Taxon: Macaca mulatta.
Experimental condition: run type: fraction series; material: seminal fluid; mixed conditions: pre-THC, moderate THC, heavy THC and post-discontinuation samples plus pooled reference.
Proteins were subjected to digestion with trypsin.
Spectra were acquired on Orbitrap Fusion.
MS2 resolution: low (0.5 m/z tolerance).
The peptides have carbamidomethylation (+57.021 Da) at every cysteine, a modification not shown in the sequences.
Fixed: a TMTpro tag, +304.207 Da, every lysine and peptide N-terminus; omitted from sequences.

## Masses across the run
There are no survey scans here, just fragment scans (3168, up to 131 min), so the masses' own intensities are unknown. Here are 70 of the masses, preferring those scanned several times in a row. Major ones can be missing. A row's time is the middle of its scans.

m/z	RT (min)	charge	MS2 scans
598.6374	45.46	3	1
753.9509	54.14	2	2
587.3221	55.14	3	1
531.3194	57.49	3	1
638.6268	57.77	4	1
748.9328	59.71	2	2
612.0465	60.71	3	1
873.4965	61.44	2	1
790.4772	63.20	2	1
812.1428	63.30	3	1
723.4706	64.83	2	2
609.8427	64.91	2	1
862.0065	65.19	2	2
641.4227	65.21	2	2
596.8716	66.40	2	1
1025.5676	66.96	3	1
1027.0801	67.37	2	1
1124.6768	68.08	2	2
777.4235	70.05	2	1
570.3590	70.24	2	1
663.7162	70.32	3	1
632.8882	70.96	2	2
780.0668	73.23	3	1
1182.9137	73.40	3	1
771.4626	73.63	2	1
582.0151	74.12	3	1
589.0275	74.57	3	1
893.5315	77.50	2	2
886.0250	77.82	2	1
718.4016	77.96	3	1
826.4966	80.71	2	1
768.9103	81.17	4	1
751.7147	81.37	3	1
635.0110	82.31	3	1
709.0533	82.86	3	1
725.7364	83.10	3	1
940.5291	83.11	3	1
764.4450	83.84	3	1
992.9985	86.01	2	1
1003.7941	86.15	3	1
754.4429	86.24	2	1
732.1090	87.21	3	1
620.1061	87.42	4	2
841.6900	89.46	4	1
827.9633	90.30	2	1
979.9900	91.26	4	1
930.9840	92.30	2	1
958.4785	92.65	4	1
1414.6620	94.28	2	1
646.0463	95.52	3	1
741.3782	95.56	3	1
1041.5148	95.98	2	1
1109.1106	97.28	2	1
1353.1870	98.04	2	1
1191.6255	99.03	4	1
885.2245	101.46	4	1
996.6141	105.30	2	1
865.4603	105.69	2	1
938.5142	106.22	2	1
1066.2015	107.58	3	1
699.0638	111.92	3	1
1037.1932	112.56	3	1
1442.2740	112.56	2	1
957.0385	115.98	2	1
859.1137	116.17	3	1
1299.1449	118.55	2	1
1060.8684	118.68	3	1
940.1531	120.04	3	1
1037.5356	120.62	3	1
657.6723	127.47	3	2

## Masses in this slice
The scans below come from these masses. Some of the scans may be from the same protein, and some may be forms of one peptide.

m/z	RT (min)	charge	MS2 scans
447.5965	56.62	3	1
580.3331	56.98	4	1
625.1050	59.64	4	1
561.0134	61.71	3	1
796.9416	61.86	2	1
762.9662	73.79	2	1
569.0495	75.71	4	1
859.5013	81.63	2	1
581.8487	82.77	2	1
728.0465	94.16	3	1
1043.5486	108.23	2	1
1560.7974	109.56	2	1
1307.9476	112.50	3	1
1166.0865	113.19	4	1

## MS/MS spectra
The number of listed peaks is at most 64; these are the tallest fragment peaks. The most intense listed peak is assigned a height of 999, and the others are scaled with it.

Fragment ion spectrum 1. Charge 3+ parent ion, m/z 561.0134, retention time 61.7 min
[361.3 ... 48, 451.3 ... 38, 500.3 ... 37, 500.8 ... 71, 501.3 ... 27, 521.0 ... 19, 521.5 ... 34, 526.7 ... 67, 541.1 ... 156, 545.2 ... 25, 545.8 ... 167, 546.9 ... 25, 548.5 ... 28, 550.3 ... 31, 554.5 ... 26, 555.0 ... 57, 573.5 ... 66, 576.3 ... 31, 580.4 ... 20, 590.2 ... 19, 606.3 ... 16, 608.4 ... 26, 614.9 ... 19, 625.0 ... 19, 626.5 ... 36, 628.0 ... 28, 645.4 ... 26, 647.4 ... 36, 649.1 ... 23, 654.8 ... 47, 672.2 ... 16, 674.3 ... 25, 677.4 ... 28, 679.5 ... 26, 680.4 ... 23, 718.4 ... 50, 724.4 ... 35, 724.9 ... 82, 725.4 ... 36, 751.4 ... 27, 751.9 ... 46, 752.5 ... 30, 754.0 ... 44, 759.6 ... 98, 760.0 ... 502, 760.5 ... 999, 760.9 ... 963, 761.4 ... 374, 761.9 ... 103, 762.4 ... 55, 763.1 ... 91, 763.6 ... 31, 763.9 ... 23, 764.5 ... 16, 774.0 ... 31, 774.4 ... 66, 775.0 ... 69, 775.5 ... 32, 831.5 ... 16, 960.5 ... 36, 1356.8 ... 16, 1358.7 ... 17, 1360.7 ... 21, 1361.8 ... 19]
Peptide call: SLAAALENKR 90%
Protein: Glutathione hydrolase (LOC700936, A0A5F7ZVA7)
Peak assignments:
361.3	y3++ +NKR
645.4	y9++
576.3	b3 +SLA
647.4	b4 +A
718.4	b5 +A
831.5	b6 +L
960.5	b7 +E
754.0	b9++ +NK
548.5	a3

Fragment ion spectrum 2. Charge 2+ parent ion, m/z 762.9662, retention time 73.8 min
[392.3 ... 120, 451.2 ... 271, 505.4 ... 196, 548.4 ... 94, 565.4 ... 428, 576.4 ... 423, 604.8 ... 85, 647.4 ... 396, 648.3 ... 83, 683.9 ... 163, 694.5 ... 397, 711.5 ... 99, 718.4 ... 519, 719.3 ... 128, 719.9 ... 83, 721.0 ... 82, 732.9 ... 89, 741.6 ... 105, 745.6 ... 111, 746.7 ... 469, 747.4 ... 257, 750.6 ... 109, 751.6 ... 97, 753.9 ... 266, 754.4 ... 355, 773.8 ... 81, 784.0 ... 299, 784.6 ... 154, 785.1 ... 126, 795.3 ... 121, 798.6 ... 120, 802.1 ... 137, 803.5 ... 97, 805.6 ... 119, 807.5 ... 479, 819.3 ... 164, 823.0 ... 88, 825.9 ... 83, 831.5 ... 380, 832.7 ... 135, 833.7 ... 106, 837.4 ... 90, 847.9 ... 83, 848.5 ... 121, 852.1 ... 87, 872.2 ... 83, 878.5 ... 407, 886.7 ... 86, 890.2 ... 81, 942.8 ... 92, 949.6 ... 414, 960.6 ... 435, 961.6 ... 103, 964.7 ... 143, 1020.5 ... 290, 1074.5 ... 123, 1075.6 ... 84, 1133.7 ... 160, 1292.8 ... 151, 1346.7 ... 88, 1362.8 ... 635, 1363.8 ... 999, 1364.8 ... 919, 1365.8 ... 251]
Relative to scan 1, this peptide measures about 156.10 Da lighter. Recurring here: that scan's b3, b4, b5, b6 and b7.
Peptide call: SLAAALENK 99%
Protein: Glutathione hydrolase (LOC700936, A0A5F7ZVA7)
Peak assignments:
451.2	y1 +K
565.4	y2 +N
694.5	y3 +E
807.5	y4 +L
878.5	y5 +A
949.6	y6 +A
1020.5	y7 +A
1133.7	y8 +L
392.3	b1 +S
505.4	b2 +L
576.4	b3 +A
647.4	b4 +A
718.4	b5 +A
831.5	b6 +L
960.6	b7 +E
1074.5	b8 +N
548.4	a3
803.5	a6
753.9	precursor-H2O++
648.3	b4 isotope
719.3	b5 isotope
832.7	b6 isotope
961.6	b7 isotope
1075.6	b8 isotope

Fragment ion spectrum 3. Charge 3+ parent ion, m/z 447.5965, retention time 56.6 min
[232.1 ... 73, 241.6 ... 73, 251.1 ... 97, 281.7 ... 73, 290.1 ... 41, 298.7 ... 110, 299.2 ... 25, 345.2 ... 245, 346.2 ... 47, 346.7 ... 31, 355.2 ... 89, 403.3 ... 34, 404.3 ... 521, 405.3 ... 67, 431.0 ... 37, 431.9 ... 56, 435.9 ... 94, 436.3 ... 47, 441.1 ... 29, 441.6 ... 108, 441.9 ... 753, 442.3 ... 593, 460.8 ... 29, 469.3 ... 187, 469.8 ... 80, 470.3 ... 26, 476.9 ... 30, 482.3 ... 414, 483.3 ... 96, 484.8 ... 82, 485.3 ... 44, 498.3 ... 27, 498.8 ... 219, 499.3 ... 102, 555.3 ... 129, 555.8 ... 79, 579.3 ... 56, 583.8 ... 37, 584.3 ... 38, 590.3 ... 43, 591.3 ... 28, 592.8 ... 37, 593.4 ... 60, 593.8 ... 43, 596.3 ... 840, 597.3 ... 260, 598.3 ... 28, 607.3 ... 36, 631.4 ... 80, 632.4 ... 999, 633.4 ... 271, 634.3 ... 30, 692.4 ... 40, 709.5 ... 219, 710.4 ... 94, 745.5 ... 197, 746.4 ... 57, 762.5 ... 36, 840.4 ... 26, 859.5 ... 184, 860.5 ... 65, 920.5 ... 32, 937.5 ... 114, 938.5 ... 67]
Peptide call: VPMINHLGR 99%
Protein: Alpha-1-antitrypsin (LOC701220, A0A5F8ANV5)
Peak assignments:
232.1	y2 +GR
345.2	y3 +L
482.3	y4 +H
241.6	y4++
596.3	y5 +N
298.7	y5++
709.5	y6 +I
355.2	y6++
840.4	y7 +M
937.5	y8 +P
469.3	y8++
404.3	b1 +V
632.4	b3 +PM
745.5	b4 +I
859.5	b5 +N
498.8	b6++ +H
555.3	b7++ +L
583.8	b8++ +G
579.3	y5-NH3
920.5	y8-NH3
441.9	precursor-H2O+++
405.3	b1 isotope
483.3	y4 isotope
597.3	y5 isotope
633.4	b3 isotope
710.4	y6 isotope
746.4	b4 isotope
860.5	b5 isotope
938.5	y8 isotope

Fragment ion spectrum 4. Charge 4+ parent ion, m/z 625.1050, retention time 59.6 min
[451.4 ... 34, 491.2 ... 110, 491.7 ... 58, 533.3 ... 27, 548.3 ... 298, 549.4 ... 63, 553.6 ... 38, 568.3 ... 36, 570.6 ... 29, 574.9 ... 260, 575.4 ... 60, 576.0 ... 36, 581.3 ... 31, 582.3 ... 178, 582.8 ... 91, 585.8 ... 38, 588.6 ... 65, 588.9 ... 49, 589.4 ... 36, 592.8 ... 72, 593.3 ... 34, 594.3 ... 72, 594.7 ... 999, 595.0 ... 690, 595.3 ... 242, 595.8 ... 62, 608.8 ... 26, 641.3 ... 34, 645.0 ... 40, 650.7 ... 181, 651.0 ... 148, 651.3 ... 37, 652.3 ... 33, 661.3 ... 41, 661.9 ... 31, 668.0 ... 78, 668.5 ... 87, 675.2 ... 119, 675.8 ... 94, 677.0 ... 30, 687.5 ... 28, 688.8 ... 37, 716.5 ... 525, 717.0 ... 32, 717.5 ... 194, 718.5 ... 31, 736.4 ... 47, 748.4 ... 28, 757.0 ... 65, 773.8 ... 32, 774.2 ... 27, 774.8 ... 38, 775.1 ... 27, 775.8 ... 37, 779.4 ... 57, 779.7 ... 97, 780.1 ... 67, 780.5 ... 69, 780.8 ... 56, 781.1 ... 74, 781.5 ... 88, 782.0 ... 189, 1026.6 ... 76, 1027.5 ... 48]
Peptide call: VETNYDHWKPAPK 99%
Protein: N-acylethanolamine-hydrolyzing acid amidase (NAAA, I0FLL8)
Peak assignments:
451.4	y1 +K
548.3	y2 +P
716.5	y4 +PA
574.9	y5++ +K
533.3	b2 +VE
748.4	b4 +TN
1026.6	b6 +YD
582.3	b7++ +H
675.2	b8++ +W
594.7	b9+++ +K
651.0	b11+++ +PA
549.4	y2 isotope
1027.5	b6 isotope

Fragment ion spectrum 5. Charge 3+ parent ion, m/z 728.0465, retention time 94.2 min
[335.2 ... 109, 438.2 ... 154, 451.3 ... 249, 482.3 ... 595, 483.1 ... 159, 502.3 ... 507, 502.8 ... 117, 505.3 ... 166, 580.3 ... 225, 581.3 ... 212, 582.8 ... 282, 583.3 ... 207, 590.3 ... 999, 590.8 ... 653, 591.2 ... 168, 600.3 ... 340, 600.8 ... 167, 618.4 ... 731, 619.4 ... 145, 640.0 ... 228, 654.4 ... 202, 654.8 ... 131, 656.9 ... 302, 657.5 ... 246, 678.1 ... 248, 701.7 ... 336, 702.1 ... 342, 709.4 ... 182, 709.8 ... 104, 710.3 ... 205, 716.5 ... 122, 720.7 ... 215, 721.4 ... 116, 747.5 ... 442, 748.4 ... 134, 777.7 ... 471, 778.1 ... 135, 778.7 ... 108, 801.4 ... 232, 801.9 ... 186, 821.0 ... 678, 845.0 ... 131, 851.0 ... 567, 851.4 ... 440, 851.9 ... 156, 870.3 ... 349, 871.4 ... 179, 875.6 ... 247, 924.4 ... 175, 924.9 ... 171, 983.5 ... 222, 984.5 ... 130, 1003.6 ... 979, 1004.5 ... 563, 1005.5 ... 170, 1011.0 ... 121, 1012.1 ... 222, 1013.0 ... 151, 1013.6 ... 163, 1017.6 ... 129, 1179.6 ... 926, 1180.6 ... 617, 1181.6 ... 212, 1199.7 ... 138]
Peptide call: TVIEQQPVLCEVFCR 99%
Protein: Glutathione hydrolase (LOC700936, A0A5F7ZVA7)
Peak assignments:
335.2	y2 +CR
482.3	y3 +F
581.3	y4 +V
710.3	y5 +E
870.3	y6 +C
983.5	y7 +L
1179.6	y9 +PV
590.3	y9++
654.4	y10++ +Q
505.3	b2 +TV
618.4	b3 +I
747.5	b4 +E
875.6	b5 +Q
1003.6	b6 +Q
1199.7	b8 +PV
600.3	b8++
656.9	b9++ +L
801.4	b11++ +CE
851.0	b12++ +V
924.4	b13++ +F
483.1	y3 isotope
619.4	b3 isotope
748.4	b4 isotope
871.4	y6 isotope
984.5	y7 isotope
1180.6	y9 isotope

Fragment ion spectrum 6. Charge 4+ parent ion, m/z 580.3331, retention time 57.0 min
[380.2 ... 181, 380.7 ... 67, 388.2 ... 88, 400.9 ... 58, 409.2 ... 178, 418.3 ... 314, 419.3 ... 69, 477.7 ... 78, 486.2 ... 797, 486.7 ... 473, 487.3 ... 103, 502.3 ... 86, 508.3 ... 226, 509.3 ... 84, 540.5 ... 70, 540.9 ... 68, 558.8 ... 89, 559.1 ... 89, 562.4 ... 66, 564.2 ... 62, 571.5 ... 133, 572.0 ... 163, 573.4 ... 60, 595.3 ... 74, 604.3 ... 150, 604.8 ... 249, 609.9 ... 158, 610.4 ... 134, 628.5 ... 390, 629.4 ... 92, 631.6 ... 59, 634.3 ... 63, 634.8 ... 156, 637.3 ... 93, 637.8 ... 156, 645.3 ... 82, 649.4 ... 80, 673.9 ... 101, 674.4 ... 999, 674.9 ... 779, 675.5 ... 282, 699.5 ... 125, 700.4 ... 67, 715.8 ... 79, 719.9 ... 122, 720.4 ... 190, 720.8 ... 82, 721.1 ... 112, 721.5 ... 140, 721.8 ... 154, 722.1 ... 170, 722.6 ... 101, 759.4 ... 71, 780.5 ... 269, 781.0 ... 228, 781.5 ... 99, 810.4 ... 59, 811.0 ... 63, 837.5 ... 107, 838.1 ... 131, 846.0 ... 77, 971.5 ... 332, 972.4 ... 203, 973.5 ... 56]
Peptide call: LPLASKEPDNHVYAR 99%
Protein: Glutathione hydrolase (LOC700936, A0A5F7ZVA7)
Peak assignments:
409.2	y3 +YAR
508.3	y4 +V
645.3	y5 +H
759.4	y6 +N
380.2	y6++
971.5	y8 +PD
486.2	y8++
810.4	y11++ +SKE
846.0	y12++ +A
418.3	b1 +L
628.5	b3 +PL
699.5	b4 +A
609.9	b6++ +SK
674.4	b7++ +E
780.5	b9++ +PD
419.3	b1 isotope
509.3	y4 isotope
629.4	b3 isotope
700.4	b4 isotope
972.4	y8 isotope

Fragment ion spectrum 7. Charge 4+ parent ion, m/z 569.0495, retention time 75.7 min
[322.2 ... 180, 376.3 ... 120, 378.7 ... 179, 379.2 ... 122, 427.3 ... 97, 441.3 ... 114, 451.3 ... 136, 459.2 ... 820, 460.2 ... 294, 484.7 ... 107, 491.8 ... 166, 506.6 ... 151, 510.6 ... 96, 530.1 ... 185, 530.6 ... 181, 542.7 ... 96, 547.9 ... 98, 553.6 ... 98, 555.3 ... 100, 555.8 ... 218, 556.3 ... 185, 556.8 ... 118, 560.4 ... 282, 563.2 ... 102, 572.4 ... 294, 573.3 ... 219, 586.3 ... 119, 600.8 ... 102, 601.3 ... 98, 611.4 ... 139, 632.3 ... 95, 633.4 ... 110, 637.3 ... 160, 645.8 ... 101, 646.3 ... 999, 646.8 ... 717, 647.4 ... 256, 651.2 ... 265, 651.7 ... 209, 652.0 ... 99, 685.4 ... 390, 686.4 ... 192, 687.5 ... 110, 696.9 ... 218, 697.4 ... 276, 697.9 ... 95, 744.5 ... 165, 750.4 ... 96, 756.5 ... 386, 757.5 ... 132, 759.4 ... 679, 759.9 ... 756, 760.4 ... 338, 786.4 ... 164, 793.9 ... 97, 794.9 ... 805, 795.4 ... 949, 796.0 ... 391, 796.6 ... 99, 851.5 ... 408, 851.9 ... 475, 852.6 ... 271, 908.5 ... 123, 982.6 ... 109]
Peptide call: APLTGHSCYPEALLHFR 99%
Protein: Legumain (LGMN, G7MZ11)
Peak assignments:
322.2	y2 +FR
459.2	y3 +H
572.4	y4 +L
685.4	y5 +L
756.5	y6 +A
982.6	y8 +PE
491.8	y8++
696.9	y11++ +SCY
793.9	y13++ +GH
376.3	b1 +A
586.3	b3 +PL
744.5	b5 +TG
646.3	b9++
759.4	b11++ +PE
794.9	b12++ +A
851.5	b13++ +L
441.3	y3-H2O or b6++
460.2	y3 isotope
686.4	y5 isotope
757.5	y6 isotope

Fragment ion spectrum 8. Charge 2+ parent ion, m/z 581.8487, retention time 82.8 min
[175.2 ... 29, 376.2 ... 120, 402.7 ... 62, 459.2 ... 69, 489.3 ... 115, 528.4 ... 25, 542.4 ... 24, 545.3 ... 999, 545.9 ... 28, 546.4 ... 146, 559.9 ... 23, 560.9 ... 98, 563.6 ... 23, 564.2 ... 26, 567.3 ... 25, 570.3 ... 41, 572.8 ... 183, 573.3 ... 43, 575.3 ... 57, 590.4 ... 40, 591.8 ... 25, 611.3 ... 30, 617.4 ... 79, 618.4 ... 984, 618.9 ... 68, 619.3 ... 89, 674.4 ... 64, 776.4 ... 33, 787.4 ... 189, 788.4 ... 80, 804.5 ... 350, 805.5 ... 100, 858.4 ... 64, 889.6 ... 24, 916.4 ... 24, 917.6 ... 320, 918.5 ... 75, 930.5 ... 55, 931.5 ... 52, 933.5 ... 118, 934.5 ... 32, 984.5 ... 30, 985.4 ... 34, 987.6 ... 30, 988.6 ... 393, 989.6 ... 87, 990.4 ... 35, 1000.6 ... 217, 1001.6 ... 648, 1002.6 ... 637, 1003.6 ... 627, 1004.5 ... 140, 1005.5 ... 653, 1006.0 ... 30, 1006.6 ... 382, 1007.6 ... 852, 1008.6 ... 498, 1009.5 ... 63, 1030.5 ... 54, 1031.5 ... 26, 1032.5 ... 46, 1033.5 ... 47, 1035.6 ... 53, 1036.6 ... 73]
Peptide call: ALEWLAR 99%
Protein: Ig-like domain-containing protein (A0A0B4J1D2)
Peak assignments:
175.2	y1 +R
545.3	y4 +WLA
674.4	y5 +E
787.4	y6 +L
376.2	b1 +A
489.3	b2 +L
618.4	b3 +E
804.5	b4 +W
917.6	b5 +L
988.6	b6 +A
528.4	y4-NH3
590.4	a3
572.8	precursor-H2O++
788.4	y6 isotope
805.5	b4 isotope
918.5	b5 isotope
989.6	b6 isotope

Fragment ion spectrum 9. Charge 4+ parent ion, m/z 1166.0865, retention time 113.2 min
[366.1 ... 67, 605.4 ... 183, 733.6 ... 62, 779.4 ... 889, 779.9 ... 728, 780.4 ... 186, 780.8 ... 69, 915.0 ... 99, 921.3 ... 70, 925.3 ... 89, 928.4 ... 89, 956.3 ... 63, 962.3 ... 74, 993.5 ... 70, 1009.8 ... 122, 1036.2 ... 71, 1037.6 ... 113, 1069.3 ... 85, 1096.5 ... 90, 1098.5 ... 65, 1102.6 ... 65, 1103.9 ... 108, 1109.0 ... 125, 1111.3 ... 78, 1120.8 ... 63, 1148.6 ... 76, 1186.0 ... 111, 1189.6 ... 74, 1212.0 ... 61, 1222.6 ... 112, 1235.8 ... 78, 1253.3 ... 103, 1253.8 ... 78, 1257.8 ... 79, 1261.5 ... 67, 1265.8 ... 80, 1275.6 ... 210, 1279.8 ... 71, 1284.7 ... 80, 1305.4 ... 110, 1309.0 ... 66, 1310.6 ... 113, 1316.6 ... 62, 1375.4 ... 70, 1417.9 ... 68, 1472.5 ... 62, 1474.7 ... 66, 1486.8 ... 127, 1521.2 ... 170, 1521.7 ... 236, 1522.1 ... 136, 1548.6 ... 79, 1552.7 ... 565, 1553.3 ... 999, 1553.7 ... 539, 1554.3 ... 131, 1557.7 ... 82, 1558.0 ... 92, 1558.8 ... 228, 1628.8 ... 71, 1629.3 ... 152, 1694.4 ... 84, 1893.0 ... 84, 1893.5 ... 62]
Peptide call: SPVSGILFNDEM[+15.9949]DDFSSPSITNQFGVPPSPANFIQPGK 60%
Protein: Glutathione hydrolase (LOC700936, A0A5F7ZVA7), if the peptide is right
Peak assignments:
605.4	y3 +PGK
733.6	y4 +Q
993.5	y6 +FI
1275.6	y9 +PAN
779.4	y12++ +PPS
1553.3	b26++
1257.8	y9-H2O
1316.6	b10-H2O

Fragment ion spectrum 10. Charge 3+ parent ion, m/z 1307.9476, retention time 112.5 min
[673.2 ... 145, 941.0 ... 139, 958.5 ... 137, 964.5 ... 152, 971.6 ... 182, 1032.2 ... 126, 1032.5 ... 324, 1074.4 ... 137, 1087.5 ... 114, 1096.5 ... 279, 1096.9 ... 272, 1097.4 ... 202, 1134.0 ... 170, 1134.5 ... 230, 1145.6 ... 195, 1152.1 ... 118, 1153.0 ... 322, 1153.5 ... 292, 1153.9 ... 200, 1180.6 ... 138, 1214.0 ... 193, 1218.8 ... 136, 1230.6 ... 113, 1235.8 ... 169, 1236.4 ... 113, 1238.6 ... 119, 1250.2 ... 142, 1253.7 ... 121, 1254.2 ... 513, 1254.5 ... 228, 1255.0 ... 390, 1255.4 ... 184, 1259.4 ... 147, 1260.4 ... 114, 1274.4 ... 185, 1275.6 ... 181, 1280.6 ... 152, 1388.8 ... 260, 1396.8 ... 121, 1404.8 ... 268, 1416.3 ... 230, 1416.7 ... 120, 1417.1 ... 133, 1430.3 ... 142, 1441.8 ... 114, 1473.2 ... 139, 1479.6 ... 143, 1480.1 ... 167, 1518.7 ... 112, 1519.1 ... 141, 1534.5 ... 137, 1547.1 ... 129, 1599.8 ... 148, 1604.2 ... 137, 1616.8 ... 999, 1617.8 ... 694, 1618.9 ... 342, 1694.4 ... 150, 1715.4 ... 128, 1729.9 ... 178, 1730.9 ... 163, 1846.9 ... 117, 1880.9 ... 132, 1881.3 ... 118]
Peptide call: MVFYIEACESGSMMN[+0.9840]HLPDNINVYATTAANPR 50%; alternatively MVFYIEACESGSMMNHLPDNINVYATTAANPR via the M+1 peak 10%
Protein: Legumain (LGMN, G7MZ11), if the peptide is right
Peak assignments for the first candidate:
964.5	y9
1404.8	y13
1616.8	y15 +PD
1729.9	y16 +L
1694.4	y30++
958.5	b5
1087.5	b6 +E
1096.9	b16++
1153.5	b17++ +L
1259.4	b19++ +PD
1430.3	b22++ +NIN
1480.1	b23++ +V
1599.8	y15-NH3
1617.8	y15 isotope
1730.9	y16 isotope

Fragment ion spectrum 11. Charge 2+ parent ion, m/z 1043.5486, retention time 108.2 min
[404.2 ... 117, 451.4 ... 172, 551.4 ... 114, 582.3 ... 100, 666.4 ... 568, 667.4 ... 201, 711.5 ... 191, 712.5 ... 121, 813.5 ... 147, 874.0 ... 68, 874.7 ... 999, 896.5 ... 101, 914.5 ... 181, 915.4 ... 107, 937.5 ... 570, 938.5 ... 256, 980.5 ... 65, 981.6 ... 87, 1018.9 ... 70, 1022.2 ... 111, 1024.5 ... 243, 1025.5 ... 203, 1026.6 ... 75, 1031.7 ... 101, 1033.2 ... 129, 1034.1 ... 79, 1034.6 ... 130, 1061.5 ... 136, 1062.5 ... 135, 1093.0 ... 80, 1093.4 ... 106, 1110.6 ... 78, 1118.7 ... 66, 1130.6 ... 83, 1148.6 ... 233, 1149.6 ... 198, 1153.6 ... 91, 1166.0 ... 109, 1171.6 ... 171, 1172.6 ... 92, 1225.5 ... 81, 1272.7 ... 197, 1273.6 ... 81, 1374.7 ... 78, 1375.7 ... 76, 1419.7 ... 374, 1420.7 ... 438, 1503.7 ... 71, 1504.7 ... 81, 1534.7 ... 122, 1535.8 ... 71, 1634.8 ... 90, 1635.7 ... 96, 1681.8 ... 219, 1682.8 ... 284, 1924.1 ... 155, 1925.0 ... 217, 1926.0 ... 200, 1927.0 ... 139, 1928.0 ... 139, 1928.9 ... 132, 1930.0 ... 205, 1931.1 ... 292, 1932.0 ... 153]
Peptide call: VFDFTFSPEEMK via the M+1 peak 99%
Protein: Aldo-keto reductase family 1 member A1 (AKR1A1, G7MGP9)
Peak assignments:
451.4	y1 +K
582.3	y2 +M
711.5	y3 +E
937.5	y5 +PE
1024.5	y6 +S
1171.6	y7 +F
1272.7	y8 +T
1419.7	y9 +F
1534.7	y10 +D
1681.8	y11 +F
404.2	b1 +V
551.4	b2 +F
666.4	b3 +D
813.5	b4 +F
914.5	b5 +T
1061.5	b6 +F
1148.6	b7 +S
1374.7	b9 +PE
1503.7	b10 +E
1634.8	b11 +M
1153.6	y7-H2O
896.5	b5-H2O
1130.6	b7-H2O
667.4	b3 isotope
915.4	b5 isotope
938.5	y5 isotope
1149.6	b7 isotope
1172.6	y7 isotope
1273.6	y8 isotope
1375.7	b9 isotope
1504.7	b10 isotope
1535.8	y10 isotope
1635.7	b11 isotope
1682.8	y11 isotope

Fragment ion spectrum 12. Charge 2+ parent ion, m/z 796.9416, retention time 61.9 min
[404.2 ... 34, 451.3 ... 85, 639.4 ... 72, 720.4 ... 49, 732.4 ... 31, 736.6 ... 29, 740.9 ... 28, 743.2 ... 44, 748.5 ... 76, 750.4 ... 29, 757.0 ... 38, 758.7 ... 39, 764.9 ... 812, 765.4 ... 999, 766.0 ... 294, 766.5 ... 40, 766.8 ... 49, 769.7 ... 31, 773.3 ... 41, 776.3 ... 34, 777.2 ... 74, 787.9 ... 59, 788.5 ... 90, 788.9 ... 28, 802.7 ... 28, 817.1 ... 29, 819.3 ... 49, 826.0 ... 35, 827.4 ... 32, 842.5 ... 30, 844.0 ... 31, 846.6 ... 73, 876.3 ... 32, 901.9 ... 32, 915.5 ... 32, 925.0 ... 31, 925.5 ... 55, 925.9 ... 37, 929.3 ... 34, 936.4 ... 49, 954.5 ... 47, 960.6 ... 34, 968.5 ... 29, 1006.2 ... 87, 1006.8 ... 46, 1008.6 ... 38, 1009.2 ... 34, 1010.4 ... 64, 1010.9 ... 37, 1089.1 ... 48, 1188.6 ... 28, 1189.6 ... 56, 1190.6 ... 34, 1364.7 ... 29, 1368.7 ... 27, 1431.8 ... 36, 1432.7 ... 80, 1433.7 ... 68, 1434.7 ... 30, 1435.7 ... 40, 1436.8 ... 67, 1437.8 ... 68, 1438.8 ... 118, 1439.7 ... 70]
Peptide call: VM[+15.9949]QFQGMK 90%
Protein: Legumain (LGMN, G7MZ11)
Peak assignments:
451.3	y1 +K
639.4	y3 +GM
1189.6	y7
404.2	b1 +V
954.5	b5
750.4	y4-NH3
936.4	b5-H2O
1190.6	y7 isotope

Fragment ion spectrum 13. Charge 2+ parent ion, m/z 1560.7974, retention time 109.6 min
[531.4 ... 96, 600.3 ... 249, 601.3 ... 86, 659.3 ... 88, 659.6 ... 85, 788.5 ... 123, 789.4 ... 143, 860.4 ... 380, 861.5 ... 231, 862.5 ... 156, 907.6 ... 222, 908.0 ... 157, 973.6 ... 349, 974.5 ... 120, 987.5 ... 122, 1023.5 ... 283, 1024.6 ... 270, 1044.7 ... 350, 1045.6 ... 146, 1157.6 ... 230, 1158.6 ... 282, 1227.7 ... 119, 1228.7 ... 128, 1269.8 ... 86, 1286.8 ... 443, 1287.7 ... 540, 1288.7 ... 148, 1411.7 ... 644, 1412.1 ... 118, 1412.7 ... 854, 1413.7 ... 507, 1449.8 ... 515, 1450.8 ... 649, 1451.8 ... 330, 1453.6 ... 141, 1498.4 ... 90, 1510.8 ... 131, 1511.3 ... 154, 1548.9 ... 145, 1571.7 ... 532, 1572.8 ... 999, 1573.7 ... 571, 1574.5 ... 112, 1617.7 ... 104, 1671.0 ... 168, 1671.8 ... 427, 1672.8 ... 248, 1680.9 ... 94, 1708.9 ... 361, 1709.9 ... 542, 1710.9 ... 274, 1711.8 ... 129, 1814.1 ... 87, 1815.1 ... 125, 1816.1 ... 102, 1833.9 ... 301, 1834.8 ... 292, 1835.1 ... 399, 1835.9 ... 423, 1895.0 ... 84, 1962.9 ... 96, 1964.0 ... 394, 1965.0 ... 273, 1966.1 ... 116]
Peptide call: unidentified

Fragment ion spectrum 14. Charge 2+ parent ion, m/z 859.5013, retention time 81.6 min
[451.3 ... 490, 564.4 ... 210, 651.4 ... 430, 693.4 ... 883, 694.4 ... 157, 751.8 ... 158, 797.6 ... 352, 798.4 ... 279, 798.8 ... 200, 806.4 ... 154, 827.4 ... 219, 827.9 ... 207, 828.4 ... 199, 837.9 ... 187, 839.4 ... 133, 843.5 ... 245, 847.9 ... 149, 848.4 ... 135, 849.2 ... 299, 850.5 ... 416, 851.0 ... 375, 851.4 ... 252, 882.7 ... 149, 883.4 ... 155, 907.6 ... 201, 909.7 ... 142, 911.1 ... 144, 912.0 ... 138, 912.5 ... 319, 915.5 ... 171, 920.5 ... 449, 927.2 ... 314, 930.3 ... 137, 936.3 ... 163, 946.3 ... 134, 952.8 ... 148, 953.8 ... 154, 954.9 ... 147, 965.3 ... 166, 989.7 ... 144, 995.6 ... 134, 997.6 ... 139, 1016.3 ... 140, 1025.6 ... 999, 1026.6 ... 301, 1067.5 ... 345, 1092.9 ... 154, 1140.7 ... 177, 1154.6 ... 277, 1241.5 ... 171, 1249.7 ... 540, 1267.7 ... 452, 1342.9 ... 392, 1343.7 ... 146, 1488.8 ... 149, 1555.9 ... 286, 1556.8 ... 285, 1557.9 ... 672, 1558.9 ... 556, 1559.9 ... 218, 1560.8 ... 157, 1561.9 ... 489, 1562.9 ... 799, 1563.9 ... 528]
Peptide call: ATTDLNFSLK 99%
Protein: Acrosome formation-associated factor (EGK_07641, A0A8J8Y090)
Peak assignments:
451.3	y1 +K
564.4	y2 +L
651.4	y3 +S
912.5	y5 +NF
1025.6	y6 +L
1140.7	y7 +D
1241.5	y8 +T
1342.9	y9 +T
693.4	b4
806.4	b5 +L
920.5	b6 +N
1067.5	b7 +F
1154.6	b8 +S
1267.7	b9 +L
1249.7	b9-H2O
850.5	precursor-H2O++
694.4	b4 isotope
1026.6	y6 isotope
1343.7	y9 isotope

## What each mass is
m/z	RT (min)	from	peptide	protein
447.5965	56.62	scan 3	VPMINHLGR	Alpha-1-antitrypsin (A0A5F8ANV5)
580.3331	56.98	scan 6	LPLASKEPDNHVYAR	Glutathione hydrolase (A0A5F7ZVA7)
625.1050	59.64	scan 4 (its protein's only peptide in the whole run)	VETNYDHWKPAPK	NAAA (rests on one peptide)
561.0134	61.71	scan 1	SLAAALENKR	Glutathione hydrolase (A0A5F7ZVA7)
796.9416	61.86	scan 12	VM[+15.9949]QFQGMK	LGMN
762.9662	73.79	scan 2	SLAAALENK	Glutathione hydrolase (A0A5F7ZVA7)
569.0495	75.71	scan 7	APLTGHSCYPEALLHFR	LGMN
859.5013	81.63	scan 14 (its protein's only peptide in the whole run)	ATTDLNFSLK	Acrosome formation-associated factor (A0A8J8Y090) (rests on one peptide)
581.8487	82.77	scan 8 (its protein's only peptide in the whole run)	ALEWLAR	Ig-like domain-containing protein (A0A0B4J1D2) (rests on one peptide)
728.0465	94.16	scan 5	TVIEQQPVLCEVFCR	Glutathione hydrolase (A0A5F7ZVA7)
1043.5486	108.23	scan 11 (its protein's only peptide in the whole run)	VFDFTFSPEEMK via the M+1 peak	AKR1A1 (rests on one peptide)
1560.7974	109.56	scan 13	no label	-
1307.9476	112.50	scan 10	MVFYIEACESGSMMN[+0.9840]HLPDNINVYATTAANPR (uncertain)	LGMN, if the peptide is right
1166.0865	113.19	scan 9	SPVSGILFNDEM[+15.9949]DDFSSPSITNQFGVPPSPANFIQPGK (uncertain)	Glutathione hydrolase (A0A5F7ZVA7), if the peptide is right

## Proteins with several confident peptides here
- Scans 1, 2, 5 and 6: 4 peptides of Glutathione hydrolase (LOC700936, A0A5F7ZVA7). These scans cover residues 21-35 and 168-192 of its 564 residues. Scan 9 may belong here too.
- Scans 7 and 12: 2 peptides of Legumain (LGMN, G7MZ11). These scans cover residues 280-287 and 371-387 of its 433 residues. Scan 10 may belong here too.